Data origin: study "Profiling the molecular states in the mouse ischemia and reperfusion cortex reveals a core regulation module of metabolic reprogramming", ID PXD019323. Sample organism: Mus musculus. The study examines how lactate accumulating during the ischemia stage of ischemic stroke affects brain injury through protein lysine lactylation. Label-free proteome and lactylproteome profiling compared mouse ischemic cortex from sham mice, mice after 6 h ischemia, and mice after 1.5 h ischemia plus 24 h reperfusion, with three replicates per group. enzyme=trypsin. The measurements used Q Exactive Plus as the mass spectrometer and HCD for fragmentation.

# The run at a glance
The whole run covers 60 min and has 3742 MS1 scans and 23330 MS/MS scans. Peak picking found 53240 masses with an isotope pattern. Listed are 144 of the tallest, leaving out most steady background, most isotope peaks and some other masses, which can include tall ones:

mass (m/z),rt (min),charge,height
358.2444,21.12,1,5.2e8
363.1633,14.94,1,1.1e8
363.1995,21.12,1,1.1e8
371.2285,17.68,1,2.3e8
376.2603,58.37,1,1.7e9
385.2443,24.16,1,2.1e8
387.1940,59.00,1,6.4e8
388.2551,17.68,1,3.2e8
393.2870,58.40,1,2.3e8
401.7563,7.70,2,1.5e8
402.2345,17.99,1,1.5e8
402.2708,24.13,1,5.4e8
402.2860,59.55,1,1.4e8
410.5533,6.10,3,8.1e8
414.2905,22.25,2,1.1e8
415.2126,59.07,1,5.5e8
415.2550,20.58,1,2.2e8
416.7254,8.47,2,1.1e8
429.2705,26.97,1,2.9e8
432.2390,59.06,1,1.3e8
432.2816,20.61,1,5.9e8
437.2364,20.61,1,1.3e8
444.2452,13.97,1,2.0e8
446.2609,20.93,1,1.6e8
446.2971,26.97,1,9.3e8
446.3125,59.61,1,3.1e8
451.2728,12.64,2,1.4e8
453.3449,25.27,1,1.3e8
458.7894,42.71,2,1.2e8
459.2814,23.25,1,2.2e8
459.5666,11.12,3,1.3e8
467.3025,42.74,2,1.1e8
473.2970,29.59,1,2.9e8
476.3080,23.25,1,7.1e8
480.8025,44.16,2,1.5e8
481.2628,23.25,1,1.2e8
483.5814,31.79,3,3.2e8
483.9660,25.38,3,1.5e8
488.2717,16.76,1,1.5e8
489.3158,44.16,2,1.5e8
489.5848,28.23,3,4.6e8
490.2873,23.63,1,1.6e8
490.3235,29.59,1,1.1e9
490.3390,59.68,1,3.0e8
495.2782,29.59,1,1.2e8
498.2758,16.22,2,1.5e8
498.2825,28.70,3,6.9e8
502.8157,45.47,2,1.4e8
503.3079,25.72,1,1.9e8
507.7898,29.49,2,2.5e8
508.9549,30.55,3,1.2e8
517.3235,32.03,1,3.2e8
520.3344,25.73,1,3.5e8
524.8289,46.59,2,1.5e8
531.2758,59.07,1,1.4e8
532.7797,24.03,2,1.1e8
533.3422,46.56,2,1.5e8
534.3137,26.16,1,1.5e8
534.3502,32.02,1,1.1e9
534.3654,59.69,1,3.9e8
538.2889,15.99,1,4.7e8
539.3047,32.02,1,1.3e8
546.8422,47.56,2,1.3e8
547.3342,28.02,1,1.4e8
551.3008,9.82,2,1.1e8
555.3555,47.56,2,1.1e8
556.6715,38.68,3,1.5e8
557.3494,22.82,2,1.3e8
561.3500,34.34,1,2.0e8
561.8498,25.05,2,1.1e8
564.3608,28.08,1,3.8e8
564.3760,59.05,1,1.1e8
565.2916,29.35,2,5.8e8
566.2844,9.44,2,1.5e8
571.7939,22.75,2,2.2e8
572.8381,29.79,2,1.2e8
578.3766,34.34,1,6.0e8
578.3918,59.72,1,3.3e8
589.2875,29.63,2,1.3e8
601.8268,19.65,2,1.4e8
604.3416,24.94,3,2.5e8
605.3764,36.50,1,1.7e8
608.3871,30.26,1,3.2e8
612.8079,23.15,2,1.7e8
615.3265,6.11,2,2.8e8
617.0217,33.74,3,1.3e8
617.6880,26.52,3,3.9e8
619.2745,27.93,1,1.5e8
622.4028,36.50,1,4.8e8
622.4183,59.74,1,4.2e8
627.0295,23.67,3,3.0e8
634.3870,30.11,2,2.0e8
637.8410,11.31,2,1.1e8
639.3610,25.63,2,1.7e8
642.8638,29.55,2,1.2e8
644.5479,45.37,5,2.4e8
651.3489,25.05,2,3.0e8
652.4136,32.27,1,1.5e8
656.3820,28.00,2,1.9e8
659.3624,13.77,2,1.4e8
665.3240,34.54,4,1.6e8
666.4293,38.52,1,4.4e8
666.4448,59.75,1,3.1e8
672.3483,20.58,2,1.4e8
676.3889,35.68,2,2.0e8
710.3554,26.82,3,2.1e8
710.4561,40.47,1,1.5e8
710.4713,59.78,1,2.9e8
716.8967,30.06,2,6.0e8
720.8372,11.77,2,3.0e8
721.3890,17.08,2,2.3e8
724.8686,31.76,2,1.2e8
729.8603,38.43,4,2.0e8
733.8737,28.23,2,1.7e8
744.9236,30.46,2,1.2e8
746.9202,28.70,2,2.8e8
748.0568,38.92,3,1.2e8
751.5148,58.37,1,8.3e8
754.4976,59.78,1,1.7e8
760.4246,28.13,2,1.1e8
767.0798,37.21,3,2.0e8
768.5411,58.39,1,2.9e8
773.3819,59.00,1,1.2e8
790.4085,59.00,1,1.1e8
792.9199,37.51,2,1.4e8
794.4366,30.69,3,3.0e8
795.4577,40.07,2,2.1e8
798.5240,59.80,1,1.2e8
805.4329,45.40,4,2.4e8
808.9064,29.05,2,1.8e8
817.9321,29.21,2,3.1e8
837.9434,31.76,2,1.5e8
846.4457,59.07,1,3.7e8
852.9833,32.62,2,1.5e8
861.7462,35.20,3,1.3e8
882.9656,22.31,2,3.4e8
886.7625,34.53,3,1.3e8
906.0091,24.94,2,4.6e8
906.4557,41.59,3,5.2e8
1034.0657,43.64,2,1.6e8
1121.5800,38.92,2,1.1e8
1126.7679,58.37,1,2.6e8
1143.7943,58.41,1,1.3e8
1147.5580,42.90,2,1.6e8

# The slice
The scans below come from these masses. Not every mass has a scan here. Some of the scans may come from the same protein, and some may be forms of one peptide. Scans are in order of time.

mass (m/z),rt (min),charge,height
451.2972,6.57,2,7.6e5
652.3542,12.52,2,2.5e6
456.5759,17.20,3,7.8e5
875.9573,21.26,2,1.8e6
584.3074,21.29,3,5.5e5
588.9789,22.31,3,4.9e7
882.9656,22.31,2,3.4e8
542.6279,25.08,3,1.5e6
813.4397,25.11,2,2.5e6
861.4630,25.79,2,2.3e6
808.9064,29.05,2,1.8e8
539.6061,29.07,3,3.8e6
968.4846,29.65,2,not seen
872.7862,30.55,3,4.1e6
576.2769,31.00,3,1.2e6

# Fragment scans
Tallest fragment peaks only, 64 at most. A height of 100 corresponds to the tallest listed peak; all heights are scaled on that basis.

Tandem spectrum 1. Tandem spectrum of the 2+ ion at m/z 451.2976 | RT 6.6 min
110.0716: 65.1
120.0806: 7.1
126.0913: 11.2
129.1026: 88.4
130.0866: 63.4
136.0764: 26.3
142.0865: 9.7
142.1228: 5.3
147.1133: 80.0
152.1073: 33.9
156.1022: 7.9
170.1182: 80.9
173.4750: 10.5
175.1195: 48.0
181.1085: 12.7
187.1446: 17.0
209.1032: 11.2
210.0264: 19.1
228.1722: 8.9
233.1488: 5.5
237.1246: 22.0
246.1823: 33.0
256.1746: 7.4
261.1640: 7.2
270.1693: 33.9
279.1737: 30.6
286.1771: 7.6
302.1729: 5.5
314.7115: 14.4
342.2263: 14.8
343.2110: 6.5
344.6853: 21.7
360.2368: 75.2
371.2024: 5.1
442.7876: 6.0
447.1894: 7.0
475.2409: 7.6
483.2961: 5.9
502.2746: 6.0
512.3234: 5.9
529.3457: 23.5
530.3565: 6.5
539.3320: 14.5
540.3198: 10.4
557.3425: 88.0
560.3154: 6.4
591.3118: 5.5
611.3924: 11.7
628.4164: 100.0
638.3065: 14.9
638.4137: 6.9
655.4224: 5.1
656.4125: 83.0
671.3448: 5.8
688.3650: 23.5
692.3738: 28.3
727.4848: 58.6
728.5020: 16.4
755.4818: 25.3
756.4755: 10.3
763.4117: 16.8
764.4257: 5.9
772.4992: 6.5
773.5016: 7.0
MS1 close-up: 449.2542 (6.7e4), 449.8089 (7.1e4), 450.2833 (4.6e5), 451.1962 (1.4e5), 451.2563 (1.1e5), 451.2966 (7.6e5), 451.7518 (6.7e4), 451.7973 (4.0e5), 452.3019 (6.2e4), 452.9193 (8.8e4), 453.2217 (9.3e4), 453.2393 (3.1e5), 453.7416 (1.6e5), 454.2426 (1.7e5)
Fragment assignments: 129.1026 -> y_1-H2O; 130.0866 -> y_1-NH3; 147.1133 -> y_1; 228.1722 -> y_2-H2O; 246.1823 -> y_2; 256.1746 -> b_2; 270.1693 -> b_4-H2O^2; 279.1737 -> b_4^2; 343.2110 -> b_3; 442.7876 -> p-NH3^2; 529.3457 -> a_4; 539.3320 -> b_4-H2O; 540.3198 -> b_4-NH3; 557.3425 -> b_4; 628.4164 -> a_5; 656.4125 -> b_5; 727.4848 -> a_6; 755.4818 -> b_6
Putative IDs:
1) RVSK(hib)VVK [90%]
Source protein: Isoform 3 of Ankyrin-2 (Ank2, Q8C8R3-3) (or a close relative)

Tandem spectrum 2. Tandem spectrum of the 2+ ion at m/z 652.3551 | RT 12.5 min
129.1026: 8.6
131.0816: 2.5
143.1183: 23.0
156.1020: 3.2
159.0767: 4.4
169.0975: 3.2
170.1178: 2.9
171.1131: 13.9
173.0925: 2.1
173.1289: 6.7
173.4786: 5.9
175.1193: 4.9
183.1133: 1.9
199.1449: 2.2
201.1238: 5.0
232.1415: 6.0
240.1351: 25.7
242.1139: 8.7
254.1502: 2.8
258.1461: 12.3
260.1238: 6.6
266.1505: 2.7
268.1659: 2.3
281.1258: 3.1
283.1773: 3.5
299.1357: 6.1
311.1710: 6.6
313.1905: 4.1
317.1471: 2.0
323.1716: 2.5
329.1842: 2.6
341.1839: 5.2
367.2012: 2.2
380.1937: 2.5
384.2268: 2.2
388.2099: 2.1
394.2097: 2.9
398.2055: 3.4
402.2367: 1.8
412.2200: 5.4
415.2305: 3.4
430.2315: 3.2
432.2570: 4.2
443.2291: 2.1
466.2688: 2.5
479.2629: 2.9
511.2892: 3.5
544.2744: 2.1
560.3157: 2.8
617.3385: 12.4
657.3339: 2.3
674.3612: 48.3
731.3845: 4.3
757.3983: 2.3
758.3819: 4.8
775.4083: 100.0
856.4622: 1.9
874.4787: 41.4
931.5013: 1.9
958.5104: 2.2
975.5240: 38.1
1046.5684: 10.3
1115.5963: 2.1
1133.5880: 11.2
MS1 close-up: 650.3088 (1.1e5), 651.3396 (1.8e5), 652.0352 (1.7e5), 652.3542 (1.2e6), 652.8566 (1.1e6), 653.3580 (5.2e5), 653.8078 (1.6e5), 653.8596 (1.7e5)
Fragment assignments: 131.0816 -> int(SA-CO); 143.1183 -> a_2; 159.0767 -> int(SA); 171.1131 -> b_2; 173.0925 -> int(AT); 173.1289 -> int(LS-CO); 175.1193 -> y_1; 183.1133 -> int(LS-H2O); 201.1238 -> int(LS); 232.1415 -> y_2; 240.1351 -> b_3-H2O; 242.1139 -> int(SAT-H2O); 258.1461 -> b_3; 260.1238 -> int(SAT); 311.1710 -> b_4-H2O; 329.1842 -> b_4; 388.2099 -> y_7^2; 402.2367 -> a_5; 412.2200 -> b_5-H2O; 415.2305 -> y_3-NH3; 430.2315 -> b_5; 432.2570 -> y_3; 443.2291 -> int(GGQK(lac)); 479.2629 -> y_9-H2O^2; 511.2892 -> b_6-H2O; 560.3157 -> y_4; 617.3385 -> y_5; 657.3339 -> y_6-NH3; 674.3612 -> y_6; 757.3983 -> y_7-H2O; 758.3819 -> y_7-NH3; 775.4083 -> y_7; 856.4622 -> y_8-H2O; 874.4787 -> y_8; 958.5104 -> y_9-NH3; 975.5240 -> y_9; 1046.5684 -> y_10; 1115.5963 -> y_11-H2O; 1133.5880 -> y_11
Putative IDs:
1) GLSATVTGGQK(lac)GR [90%]
Source protein: Myelin proteolipid protein (Plp1, P60202)

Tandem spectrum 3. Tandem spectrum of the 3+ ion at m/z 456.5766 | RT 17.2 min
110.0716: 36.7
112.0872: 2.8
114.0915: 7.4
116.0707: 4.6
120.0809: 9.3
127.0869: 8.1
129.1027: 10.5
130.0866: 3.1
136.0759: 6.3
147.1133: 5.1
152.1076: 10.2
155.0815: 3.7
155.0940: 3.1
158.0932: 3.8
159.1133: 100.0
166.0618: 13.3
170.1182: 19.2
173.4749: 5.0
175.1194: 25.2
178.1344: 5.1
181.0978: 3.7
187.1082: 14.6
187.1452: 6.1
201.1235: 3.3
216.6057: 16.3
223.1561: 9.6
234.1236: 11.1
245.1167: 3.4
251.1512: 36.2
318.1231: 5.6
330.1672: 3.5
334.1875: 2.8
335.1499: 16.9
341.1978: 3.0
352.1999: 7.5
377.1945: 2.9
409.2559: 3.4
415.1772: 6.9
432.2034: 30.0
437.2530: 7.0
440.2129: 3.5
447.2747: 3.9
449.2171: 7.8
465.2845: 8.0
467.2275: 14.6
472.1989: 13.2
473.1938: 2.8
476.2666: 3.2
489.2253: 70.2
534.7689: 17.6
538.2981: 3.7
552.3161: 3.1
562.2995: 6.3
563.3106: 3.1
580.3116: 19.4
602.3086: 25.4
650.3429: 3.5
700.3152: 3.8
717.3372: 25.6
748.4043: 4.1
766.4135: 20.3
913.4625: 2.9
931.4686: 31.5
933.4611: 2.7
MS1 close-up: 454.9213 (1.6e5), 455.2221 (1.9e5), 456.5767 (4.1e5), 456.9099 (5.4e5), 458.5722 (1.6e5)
Fragment assignments: 110.0716 -> H immonium; 112.0872 -> R-NH3 immonium; 127.0869 -> int(GP-CO); 155.0815 -> int(GP); 158.0932 -> y_1-NH3; 159.1133 -> a_2; 175.1194 -> y_1; 187.1082 -> b_2; 216.6057 -> y_3^2; 223.1561 -> int(LH-CO); 245.1167 -> y_4^2; 251.1512 -> int(LH); 318.1231 -> y_2-NH3; 330.1672 -> int(K(hib)D); 335.1499 -> y_2; 352.1999 -> int(HK(hib)); 409.2559 -> a_4; 415.1772 -> y_3-NH3; 432.2034 -> y_3; 437.2530 -> b_4; 465.2845 -> int(LHK(hib)); 467.2275 -> int(HK(hib)D); 472.1989 -> y_4-NH3; 489.2253 -> y_4; 534.7689 -> y_8^2; 580.3116 -> int(LHK(hib)D); 602.3086 -> y_5; 700.3152 -> y_6-NH3; 717.3372 -> y_6; 748.4043 -> b_6-H2O; 766.4135 -> b_6; 913.4625 -> y_7-H2O; 931.4686 -> y_7
Putative IDs:
1) SVLHK(hib)DIGPC(cam)R [90%]
Source protein: Adhesion G protein-coupled receptor B3 (Adgrb3, Q80ZF8)

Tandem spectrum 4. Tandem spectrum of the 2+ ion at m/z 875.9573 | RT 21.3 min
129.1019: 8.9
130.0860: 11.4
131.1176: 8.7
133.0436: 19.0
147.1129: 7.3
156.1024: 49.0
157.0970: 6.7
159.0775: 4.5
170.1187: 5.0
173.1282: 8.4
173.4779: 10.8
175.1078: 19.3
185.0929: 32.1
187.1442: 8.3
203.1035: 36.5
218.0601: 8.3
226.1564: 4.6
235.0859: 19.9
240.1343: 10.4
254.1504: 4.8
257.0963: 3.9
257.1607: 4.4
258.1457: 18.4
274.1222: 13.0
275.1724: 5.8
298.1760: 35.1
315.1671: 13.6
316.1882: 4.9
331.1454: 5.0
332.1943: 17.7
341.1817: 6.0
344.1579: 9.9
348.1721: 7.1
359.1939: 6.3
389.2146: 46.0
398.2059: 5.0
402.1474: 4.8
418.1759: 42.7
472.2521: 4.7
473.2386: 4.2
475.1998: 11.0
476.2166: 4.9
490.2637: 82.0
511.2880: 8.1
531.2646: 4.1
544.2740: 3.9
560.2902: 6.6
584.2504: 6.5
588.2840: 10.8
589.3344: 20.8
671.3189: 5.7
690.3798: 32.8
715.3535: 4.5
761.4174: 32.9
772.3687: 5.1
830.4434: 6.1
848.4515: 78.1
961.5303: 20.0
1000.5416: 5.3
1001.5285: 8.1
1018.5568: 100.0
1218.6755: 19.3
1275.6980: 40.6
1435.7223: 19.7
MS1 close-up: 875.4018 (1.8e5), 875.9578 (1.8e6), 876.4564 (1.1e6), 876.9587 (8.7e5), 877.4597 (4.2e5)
Fragment assignments: 129.1019 -> y_1-H2O; 130.0860 -> y_1-NH3; 133.0436 -> C(cam) immonium; 147.1129 -> y_1; 159.0775 -> int(SA); 175.1078 -> a_2; 185.0929 -> b_2-H2O; 203.1035 -> b_2; 218.0601 -> int(C(cam)G); 257.1607 -> y_2-H2O; 258.1457 -> y_2-NH3; 274.1222 -> int(IC(cam)); 275.1724 -> y_2; 298.1760 -> b_3-H2O; 315.1671 -> y_3-NH3; 316.1882 -> b_3; 331.1454 -> int(IC(cam)G); 332.1943 -> y_3; 344.1579 -> int(TGGQ); 359.1939 -> int(SATV); 389.2146 -> y_4; 418.1759 -> int(C(cam)GK(lac)); 472.2521 -> y_5-H2O; 473.2386 -> y_5-NH3; 475.1998 -> int(C(cam)GK(lac)G); 476.2166 -> b_4; 490.2637 -> y_5; 531.2646 -> b_10^2; 589.3344 -> y_6; 690.3798 -> y_7; 715.3535 -> b_6-H2O; 761.4174 -> y_8; 772.3687 -> b_7-H2O; 830.4434 -> y_9-H2O; 848.4515 -> y_9; 961.5303 -> y_10; 1000.5416 -> y_11-H2O; 1001.5285 -> y_11-NH3; 1018.5568 -> y_11; 1218.6755 -> y_12; 1275.6980 -> y_13; 1435.7223 -> y_14
Putative IDs:
1) TTIC(cam)GK(lac)GLSATVTGGQK [90%]
Source protein: Myelin proteolipid protein (Plp1, P60202)

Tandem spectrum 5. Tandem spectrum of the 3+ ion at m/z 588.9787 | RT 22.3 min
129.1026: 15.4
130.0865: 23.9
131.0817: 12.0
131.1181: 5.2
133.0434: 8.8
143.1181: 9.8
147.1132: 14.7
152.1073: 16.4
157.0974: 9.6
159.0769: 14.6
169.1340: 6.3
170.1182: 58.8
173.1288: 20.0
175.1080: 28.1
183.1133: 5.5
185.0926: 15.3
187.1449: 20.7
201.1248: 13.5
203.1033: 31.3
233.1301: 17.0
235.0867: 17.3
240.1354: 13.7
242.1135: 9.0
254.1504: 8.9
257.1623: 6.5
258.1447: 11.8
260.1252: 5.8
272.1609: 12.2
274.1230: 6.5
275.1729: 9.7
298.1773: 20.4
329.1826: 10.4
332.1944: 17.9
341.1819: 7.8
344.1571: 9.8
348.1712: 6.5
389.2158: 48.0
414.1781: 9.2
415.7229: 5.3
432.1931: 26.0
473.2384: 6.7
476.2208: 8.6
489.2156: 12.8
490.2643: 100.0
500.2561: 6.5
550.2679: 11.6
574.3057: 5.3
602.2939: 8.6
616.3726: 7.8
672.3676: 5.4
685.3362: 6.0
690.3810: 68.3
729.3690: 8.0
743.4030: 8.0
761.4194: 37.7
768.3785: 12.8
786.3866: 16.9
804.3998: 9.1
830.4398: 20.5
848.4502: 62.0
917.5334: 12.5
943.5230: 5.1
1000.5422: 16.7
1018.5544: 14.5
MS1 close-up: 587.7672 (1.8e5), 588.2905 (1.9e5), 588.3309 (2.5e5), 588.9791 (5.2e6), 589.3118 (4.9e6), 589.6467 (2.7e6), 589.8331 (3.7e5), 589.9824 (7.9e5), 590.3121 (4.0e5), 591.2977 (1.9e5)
Relative to scan 4, the neutral mass is about 14.01 Da heavier. The peaks in common include that scan's y_2, y_3, y_4, y_5, y_7, y_8, y_9 and y_11.
Fragment assignments: 129.1026 -> y_1-H2O; 130.0865 -> y_1-NH3; 131.0817 -> int(SA-CO); 133.0434 -> C(cam) immonium; 147.1132 -> y_1; 159.0769 -> int(SA); 173.1288 -> int(LS-CO); 175.1080 -> a_2; 183.1133 -> int(LS-H2O); 185.0926 -> b_2-H2O; 201.1248 -> int(LS); 203.1033 -> b_2; 242.1135 -> int(SAT-H2O); 257.1623 -> y_2-H2O; 258.1447 -> y_2-NH3; 260.1252 -> int(SAT); 272.1609 -> int(GK(hib)); 274.1230 -> int(IC(cam)); 275.1729 -> y_2; 298.1773 -> b_3-H2O; 329.1826 -> int(GK(hib)G); 332.1944 -> y_3; 344.1571 -> int(TGGQ); 389.2158 -> y_4; 415.7229 -> y_9-H2O^2; 432.1931 -> int(C(cam)GK(hib)); 473.2384 -> y_5-NH3; 476.2208 -> b_4; 489.2156 -> int(C(cam)GK(hib)G); 490.2643 -> y_5; 672.3676 -> y_7-H2O; 690.3810 -> y_7; 729.3690 -> b_6-H2O; 743.4030 -> y_8-H2O; 761.4194 -> y_8; 786.3866 -> b_7-H2O; 804.3998 -> b_7; 830.4398 -> y_9-H2O; 848.4502 -> y_9; 943.5230 -> y_10-H2O; 1000.5422 -> y_11-H2O; 1018.5544 -> y_11
Putative IDs:
1) TTIC(cam)GK(hib)GLSATVTGGQK [90%]
Source protein: Myelin proteolipid protein (Plp1, P60202)

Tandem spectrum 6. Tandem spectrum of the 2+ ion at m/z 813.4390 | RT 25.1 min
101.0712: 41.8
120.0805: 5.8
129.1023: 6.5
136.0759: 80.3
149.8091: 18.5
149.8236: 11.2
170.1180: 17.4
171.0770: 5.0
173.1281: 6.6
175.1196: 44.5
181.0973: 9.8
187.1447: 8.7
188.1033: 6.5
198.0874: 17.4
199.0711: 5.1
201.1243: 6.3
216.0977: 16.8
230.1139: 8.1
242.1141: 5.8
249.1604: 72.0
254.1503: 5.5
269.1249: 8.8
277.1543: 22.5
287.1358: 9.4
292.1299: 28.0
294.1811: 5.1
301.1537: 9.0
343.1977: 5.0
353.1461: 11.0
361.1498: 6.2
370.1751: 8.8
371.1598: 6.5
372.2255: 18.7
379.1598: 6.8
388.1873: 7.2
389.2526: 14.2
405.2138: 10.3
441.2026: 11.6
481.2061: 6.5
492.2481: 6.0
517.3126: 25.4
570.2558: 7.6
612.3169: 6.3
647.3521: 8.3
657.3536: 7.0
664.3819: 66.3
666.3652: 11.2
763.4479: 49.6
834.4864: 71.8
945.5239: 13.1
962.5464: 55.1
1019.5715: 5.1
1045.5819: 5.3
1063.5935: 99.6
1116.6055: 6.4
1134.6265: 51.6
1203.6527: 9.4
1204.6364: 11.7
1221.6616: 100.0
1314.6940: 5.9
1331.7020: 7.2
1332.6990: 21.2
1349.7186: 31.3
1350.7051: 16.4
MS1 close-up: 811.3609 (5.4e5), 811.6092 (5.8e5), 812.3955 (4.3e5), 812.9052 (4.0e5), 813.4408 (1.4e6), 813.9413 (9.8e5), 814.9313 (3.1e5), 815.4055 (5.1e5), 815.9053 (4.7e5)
Fragment assignments: 101.0712 -> Q immonium; 120.0805 -> F immonium; 136.0759 -> Y immonium; 175.1196 -> y_1; 188.1033 -> int(QS-CO); 198.0874 -> int(QS-H2O); 216.0977 -> int(QS); 230.1139 -> int(TQ); 249.1604 -> a_2; 269.1249 -> int(QSA-H2O); 277.1543 -> b_2; 287.1358 -> int(QSA); 292.1299 -> int(YQ); 301.1537 -> int(ATQ); 343.1977 -> int(QK(hib)); 361.1498 -> int(YQS-H2O); 372.2255 -> y_2-NH3; 379.1598 -> int(YQS); 388.1873 -> b_3-NH3; 389.2526 -> y_2; 405.2138 -> b_3; 492.2481 -> b_4; 517.3126 -> y_3; 647.3521 -> y_4-NH3; 664.3819 -> y_4; 666.3652 -> y_11-H2O^2; 763.4479 -> y_5; 834.4864 -> y_6; 945.5239 -> y_7-NH3; 962.5464 -> y_7; 1045.5819 -> y_8-H2O; 1063.5935 -> y_8; 1134.6265 -> y_9; 1203.6527 -> y_10-H2O; 1204.6364 -> y_10-NH3; 1221.6616 -> y_10; 1331.7020 -> y_11-H2O; 1332.6990 -> y_11-NH3; 1349.7186 -> y_11
Putative IDs:
1) LYQSATQAVFQK(hib)R [90%]
Source protein: Geranylgeranyl transferase type-2 subunit alpha (Rabggta, Q9JHK4)

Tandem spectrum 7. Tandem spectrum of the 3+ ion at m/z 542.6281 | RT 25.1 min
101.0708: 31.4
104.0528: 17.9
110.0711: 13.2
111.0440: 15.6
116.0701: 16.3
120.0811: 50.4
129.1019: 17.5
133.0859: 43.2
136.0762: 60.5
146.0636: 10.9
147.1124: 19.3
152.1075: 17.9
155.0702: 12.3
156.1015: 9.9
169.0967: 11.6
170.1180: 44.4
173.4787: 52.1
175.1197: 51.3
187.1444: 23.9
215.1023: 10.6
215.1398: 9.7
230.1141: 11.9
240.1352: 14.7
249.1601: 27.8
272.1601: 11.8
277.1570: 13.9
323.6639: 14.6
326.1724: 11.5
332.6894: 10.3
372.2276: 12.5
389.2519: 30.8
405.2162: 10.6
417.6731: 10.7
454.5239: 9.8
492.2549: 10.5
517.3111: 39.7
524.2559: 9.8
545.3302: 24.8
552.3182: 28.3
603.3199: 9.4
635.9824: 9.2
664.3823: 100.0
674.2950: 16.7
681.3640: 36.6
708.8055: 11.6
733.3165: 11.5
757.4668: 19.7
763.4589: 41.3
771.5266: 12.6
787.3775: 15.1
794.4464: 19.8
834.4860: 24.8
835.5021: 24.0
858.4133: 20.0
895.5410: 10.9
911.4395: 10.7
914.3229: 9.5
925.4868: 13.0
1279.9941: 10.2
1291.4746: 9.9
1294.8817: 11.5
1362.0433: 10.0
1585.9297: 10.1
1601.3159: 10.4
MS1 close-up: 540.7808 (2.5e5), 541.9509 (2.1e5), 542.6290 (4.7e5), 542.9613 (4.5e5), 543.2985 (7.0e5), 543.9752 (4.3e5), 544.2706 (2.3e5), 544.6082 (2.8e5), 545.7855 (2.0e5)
Same neutral mass as scan 6, in a different charge state and at about the same time. Shared peaks include scan 6's b_3, b_4, y_1, y_2, y_3, y_4, y_5 and y_6.
Fragment assignments: 101.0708 -> Q immonium; 120.0811 -> F immonium; 136.0762 -> Y immonium; 175.1197 -> y_1; 249.1601 -> a_2; 277.1570 -> b_2; 332.6894 -> y_4^2; 372.2276 -> y_2-NH3; 389.2519 -> y_2; 405.2162 -> b_3; 492.2549 -> b_4; 517.3111 -> y_3; 664.3823 -> y_4; 763.4589 -> y_5; 834.4860 -> y_6
Putative IDs:
1) LYQSATQAVFQK(hib)R [90%]
Source protein: Geranylgeranyl transferase type-2 subunit alpha (Rabggta, Q9JHK4)

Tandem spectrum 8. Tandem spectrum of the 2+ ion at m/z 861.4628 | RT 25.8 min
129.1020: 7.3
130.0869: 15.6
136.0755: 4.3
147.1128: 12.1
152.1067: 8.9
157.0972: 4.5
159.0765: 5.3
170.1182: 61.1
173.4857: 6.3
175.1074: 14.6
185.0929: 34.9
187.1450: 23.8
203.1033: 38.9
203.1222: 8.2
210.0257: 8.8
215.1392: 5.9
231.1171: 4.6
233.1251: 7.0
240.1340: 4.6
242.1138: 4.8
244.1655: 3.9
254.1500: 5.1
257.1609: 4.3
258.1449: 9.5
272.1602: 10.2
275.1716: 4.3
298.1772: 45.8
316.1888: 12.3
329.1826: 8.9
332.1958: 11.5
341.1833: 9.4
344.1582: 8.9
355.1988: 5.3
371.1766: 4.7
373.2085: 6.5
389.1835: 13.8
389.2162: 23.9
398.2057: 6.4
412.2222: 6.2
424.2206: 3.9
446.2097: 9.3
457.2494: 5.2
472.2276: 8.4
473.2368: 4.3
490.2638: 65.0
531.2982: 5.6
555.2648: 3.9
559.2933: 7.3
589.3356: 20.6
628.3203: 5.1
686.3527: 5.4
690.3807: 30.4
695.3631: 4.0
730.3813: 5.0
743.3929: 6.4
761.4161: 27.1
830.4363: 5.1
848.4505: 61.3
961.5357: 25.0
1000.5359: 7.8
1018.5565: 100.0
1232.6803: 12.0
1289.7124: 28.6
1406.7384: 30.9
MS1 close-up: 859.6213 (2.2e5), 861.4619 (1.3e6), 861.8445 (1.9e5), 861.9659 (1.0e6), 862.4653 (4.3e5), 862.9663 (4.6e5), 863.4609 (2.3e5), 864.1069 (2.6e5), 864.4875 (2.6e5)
Fragment assignments: 129.1020 -> y_1-H2O; 130.0869 -> y_1-NH3; 147.1128 -> y_1; 159.0765 -> int(SA); 175.1074 -> a_2; 185.0929 -> b_2-H2O; 187.1450 -> int(TI-CO); 203.1033 -> b_2; 215.1392 -> int(TI); 254.1500 -> int(LSA-H2O); 257.1609 -> y_2-H2O; 258.1449 -> y_2-NH3; 272.1602 -> int(LSA); 275.1716 -> y_2; 298.1772 -> b_3-H2O; 316.1888 -> b_3; 329.1826 -> int(GLSA); 332.1958 -> y_3; 344.1582 -> int(TGGQ); 373.2085 -> int(LSAT); 389.2162 -> y_4; 472.2276 -> b_9-NH3^2; 473.2368 -> y_5-NH3; 490.2638 -> y_5; 589.3356 -> y_6; 686.3527 -> b_14-H2O^2; 690.3807 -> y_7; 695.3631 -> b_14^2; 761.4161 -> y_8; 830.4363 -> y_9-H2O; 848.4505 -> y_9; 961.5357 -> y_10; 1000.5359 -> y_11-H2O; 1018.5565 -> y_11
Putative IDs:
1) TTIC(cam)GK(ac)GLSATVTGGQK with an M+1 precursor [90%]
Source protein: Myelin proteolipid protein (Plp1, P60202)

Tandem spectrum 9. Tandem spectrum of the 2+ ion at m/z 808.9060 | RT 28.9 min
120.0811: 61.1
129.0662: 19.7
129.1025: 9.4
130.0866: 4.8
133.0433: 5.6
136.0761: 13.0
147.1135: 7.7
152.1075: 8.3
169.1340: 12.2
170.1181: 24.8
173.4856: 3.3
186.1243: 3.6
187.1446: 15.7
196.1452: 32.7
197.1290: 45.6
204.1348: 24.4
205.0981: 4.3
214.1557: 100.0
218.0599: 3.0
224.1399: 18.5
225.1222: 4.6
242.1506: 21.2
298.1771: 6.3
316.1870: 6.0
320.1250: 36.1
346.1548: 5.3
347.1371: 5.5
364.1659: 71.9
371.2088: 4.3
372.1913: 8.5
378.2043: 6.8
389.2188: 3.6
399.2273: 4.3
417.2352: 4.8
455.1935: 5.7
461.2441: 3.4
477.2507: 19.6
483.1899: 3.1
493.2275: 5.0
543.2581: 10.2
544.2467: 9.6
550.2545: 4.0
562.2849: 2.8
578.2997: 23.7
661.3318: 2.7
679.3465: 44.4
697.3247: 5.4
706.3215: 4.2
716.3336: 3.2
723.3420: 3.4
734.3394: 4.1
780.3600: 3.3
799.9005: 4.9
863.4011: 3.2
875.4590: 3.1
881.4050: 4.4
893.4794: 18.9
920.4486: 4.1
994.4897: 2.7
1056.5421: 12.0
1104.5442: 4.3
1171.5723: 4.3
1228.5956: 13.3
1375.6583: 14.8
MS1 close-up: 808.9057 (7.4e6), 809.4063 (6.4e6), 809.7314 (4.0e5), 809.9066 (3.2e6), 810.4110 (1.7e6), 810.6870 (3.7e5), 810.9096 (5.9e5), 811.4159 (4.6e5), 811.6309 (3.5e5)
Fragment assignments: 120.0811 -> F immonium; 129.1025 -> y_1-H2O; 130.0866 -> y_1-NH3; 133.0433 -> C(cam) immonium; 136.0761 -> Y immonium; 147.1135 -> y_1; 186.1243 -> y_2-H2O; 204.1348 -> y_2; 205.0981 -> int(FG); 214.1557 -> a_2; 218.0599 -> int(C(cam)G); 224.1399 -> b_2-H2O; 225.1222 -> b_2-NH3; 242.1506 -> b_2; 298.1771 -> int(K(hib)T-H2O); 316.1870 -> int(K(hib)T); 320.1250 -> int(FGD); 346.1548 -> y_3-H2O; 347.1371 -> y_3-NH3; 364.1659 -> y_3; 371.2088 -> b_3-H2O; 372.1913 -> b_3-NH3; 378.2043 -> int(YK(hib)); 389.2188 -> b_3; 399.2273 -> int(K(hib)TT-H2O); 417.2352 -> int(K(hib)TT); 477.2507 -> y_4; 483.1899 -> int(FGDY); 493.2275 -> int(DYK(hib)); 543.2581 -> b_5-H2O; 544.2467 -> b_5-NH3; 550.2545 -> int(GDYK(hib)); 578.2997 -> y_5; 661.3318 -> y_6-H2O; 679.3465 -> y_6; 706.3215 -> b_6-H2O; 799.9005 -> p-H2O^2; 893.4794 -> y_7; 920.4486 -> b_7-H2O; 1056.5421 -> y_8; 1171.5723 -> y_9; 1228.5956 -> y_10; 1375.6583 -> y_11
Putative IDs:
1) QIFGDYK(hib)TTIC(cam)GK [90%]
Source protein: Myelin proteolipid protein (Plp1, P60202)

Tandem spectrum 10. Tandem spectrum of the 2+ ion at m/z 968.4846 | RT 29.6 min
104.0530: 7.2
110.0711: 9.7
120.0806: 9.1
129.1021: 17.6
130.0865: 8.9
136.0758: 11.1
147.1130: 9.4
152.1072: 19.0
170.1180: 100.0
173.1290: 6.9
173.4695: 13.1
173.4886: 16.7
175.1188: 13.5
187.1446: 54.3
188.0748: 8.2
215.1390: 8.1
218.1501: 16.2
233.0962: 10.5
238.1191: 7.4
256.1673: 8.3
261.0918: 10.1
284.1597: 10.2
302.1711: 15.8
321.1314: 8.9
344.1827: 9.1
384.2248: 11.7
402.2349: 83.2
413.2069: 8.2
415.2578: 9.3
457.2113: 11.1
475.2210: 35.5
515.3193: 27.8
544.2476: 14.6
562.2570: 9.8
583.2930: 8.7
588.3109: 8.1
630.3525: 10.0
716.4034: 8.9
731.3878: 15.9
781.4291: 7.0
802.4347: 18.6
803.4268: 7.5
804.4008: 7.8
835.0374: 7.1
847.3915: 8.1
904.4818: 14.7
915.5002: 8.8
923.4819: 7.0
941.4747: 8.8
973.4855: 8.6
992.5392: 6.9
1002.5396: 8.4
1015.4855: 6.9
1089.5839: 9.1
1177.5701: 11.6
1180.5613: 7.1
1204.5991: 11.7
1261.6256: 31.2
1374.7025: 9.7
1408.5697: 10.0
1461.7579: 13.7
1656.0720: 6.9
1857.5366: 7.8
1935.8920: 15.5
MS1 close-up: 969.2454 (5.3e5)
Fragment assignments: 104.0530 -> M immonium; 129.1021 -> y_1-H2O; 130.0865 -> y_1-NH3; 147.1130 -> y_1; 218.1501 -> y_2; 233.0962 -> a_2; 261.0918 -> b_2; 284.1597 -> int(K(hib)S-H2O); 302.1711 -> int(K(hib)S); 344.1827 -> int(EK(hib)); 384.2248 -> y_4-H2O; 402.2349 -> y_4; 413.2069 -> int(DLPS); 415.2578 -> int(K(hib)SL); 457.2113 -> b_3-H2O; 475.2210 -> b_3; 515.3193 -> y_5; 544.2476 -> b_4-H2O; 562.2570 -> b_4; 630.3525 -> y_6; 731.3878 -> y_7; 802.4347 -> y_8; 847.3915 -> b_7; 915.5002 -> y_9; 1002.5396 -> y_10; 1089.5839 -> y_11; 1204.5991 -> y_12; 1261.6256 -> y_13; 1374.7025 -> y_14; 1461.7579 -> y_15
Putative IDs:
1) MEK(hib)SLGDSSLATDLPSAK [90%]
Source protein: Isoform 3 of Ankyrin-2 (Ank2, Q8C8R3-3) (or a close relative)

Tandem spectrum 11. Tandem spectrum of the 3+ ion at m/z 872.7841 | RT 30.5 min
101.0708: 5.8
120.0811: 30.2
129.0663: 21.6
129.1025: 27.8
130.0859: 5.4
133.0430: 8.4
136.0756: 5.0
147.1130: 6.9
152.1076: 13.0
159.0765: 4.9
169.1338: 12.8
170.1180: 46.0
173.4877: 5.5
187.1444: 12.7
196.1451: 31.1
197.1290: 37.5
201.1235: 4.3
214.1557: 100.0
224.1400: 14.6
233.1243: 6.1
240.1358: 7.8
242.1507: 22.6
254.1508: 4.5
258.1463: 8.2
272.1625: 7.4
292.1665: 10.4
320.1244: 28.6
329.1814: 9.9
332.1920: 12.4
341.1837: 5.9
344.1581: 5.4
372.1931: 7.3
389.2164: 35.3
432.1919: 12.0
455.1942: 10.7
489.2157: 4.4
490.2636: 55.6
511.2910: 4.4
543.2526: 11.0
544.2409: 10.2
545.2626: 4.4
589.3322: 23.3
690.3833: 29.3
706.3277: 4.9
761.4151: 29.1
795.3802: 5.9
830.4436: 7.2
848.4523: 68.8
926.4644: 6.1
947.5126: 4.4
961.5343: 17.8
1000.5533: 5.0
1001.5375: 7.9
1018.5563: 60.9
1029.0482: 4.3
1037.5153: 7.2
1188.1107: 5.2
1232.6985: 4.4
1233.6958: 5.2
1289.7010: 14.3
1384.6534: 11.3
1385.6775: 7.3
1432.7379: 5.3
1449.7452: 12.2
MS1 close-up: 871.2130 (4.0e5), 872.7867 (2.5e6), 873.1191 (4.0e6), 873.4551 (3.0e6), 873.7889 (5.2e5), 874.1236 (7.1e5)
Against scan 5, the neutral mass is about 851.42 Da heavier. The peaks in common include scan 5's y_1, y_3, y_5, y_7, y_8, y_9 and y_11.
Fragment assignments: 101.0708 -> a_1; 120.0811 -> F immonium; 129.1025 -> y_1-H2O; 130.0859 -> y_1-NH3; 133.0430 -> C(cam) immonium; 136.0756 -> Y immonium; 147.1130 -> y_1; 159.0765 -> int(SA); 201.1235 -> int(LS); 214.1557 -> a_2; 224.1400 -> b_2-H2O; 242.1507 -> b_2; 258.1463 -> y_2-NH3; 272.1625 -> int(GK(hib)); 292.1665 -> int(YK); 320.1244 -> int(FGD); 329.1814 -> int(GK(hib)G); 332.1920 -> y_3; 344.1581 -> int(TGGQ); 372.1931 -> b_3-NH3; 389.2164 -> b_3; 432.1919 -> int(C(cam)GK(hib)); 489.2157 -> int(C(cam)GK(hib)G); 490.2636 -> y_5; 543.2526 -> b_5-H2O; 544.2409 -> b_5-NH3; 589.3322 -> y_6; 690.3833 -> y_7; 706.3277 -> b_6-H2O; 761.4151 -> y_8; 830.4436 -> y_9-H2O; 848.4523 -> y_9; 961.5343 -> y_10; 1000.5533 -> y_11-H2O; 1001.5375 -> y_11-NH3; 1018.5563 -> y_11; 1188.1107 -> y_22^2; 1232.6985 -> y_12; 1233.6958 -> y_12 isotope; 1289.7010 -> y_13; 1384.6534 -> b_12; 1432.7379 -> y_14-NH3; 1449.7452 -> y_14
Putative IDs:
1) QIFGDYKTTIC(cam)GK(hib)GLSATVTGGQK [90%]
Source protein: Myelin proteolipid protein (Plp1, P60202)

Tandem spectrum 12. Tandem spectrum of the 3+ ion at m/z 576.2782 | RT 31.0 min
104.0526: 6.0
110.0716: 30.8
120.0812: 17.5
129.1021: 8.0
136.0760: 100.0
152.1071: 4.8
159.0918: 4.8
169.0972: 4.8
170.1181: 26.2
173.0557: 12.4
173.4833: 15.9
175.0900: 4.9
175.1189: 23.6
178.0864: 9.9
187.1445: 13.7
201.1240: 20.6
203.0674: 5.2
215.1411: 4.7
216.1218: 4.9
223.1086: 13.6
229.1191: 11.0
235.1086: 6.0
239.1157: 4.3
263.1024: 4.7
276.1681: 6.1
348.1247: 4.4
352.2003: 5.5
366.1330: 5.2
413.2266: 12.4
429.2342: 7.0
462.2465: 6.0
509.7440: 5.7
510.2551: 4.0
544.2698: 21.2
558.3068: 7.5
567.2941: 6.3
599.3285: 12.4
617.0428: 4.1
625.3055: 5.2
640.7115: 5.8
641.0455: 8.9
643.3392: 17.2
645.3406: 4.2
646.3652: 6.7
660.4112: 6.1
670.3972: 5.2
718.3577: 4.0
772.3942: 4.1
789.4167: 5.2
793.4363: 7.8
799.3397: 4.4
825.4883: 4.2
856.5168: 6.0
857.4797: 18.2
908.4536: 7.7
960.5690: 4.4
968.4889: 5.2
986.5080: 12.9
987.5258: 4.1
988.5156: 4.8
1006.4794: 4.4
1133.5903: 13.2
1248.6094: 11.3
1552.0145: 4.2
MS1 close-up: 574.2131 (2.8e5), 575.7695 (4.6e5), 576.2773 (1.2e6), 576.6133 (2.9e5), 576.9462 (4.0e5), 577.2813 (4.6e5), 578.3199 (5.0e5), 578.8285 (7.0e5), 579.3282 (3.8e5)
Fragment assignments: 104.0526 -> M immonium; 110.0716 -> H immonium; 120.0812 -> F immonium; 136.0760 -> Y immonium; 175.1189 -> y_1; 201.1240 -> int(DL-CO); 203.0674 -> int(SD); 223.1086 -> a_2; 229.1191 -> int(DL); 235.1086 -> int(DF-CO); 239.1157 -> int(HT); 263.1024 -> int(DF); 276.1681 -> y_2; 348.1247 -> b_3-H2O; 366.1330 -> b_3; 413.2266 -> y_3; 429.2342 -> y_6^2; 544.2698 -> y_4; 567.2941 -> y_8^2; 643.3392 -> y_5; 857.4797 -> y_6; 968.4889 -> y_7-H2O; 986.5080 -> y_7; 1133.5903 -> y_8; 1248.6094 -> y_9
Putative IDs:
1) YSDLDFEK(hib)VMHTR [90%]
Source protein: Adhesion G protein-coupled receptor B3 (Adgrb3, Q80ZF8) (or a close relative)

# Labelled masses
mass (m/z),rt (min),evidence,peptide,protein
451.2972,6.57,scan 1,RVSK(hib)VVK,Ank2 (or a close relative)
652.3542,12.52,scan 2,GLSATVTGGQK(lac)GR,Plp1
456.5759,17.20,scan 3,SVLHK(hib)DIGPC(cam)R,Adgrb3
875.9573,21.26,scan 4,TTIC(cam)GK(lac)GLSATVTGGQK,Plp1
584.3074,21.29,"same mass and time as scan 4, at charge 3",TTIC(cam)GK(lac)GLSATVTGGQK,Plp1
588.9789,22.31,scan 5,TTIC(cam)GK(hib)GLSATVTGGQK,Plp1
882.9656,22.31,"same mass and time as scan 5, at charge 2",TTIC(cam)GK(hib)GLSATVTGGQK,Plp1
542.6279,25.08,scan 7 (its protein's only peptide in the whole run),LYQSATQAVFQK(hib)R,Rabggta (rests on one peptide)
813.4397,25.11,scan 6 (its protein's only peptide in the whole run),LYQSATQAVFQK(hib)R,Rabggta (rests on one peptide)
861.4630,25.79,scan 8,TTIC(cam)GK(ac)GLSATVTGGQK with an M+1 precursor,Plp1
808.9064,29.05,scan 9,QIFGDYK(hib)TTIC(cam)GK,Plp1
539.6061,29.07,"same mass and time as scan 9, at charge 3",QIFGDYK(hib)TTIC(cam)GK,Plp1
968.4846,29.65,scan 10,MEK(hib)SLGDSSLATDLPSAK,Ank2 (or a close relative)
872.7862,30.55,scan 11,QIFGDYKTTIC(cam)GK(hib)GLSATVTGGQK,Plp1
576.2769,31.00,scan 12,YSDLDFEK(hib)VMHTR,Adgrb3 (or a close relative)

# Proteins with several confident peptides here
- Scans 1 and 10: 2 peptides of Isoform 3 of Ankyrin-2 (Ank2, Q8C8R3-3). These scans cover residues 1009-1015 and 1024-1041 of its 1050 residues. Each could also come from a close relative.
- Scans 2, 4, 5, 8, 9 and 11: 4 peptides of Myelin proteolipid protein (Plp1, P60202). These scans cover residues 99-124 of its 277 residues.
- Scans 3 and 12: 2 peptides of Adhesion G protein-coupled receptor B3 (Adgrb3, Q80ZF8). These scans cover residues 1198-1208 and 1419-1431 of its 1522 residues. 1 of the peptides could also come from a close relative.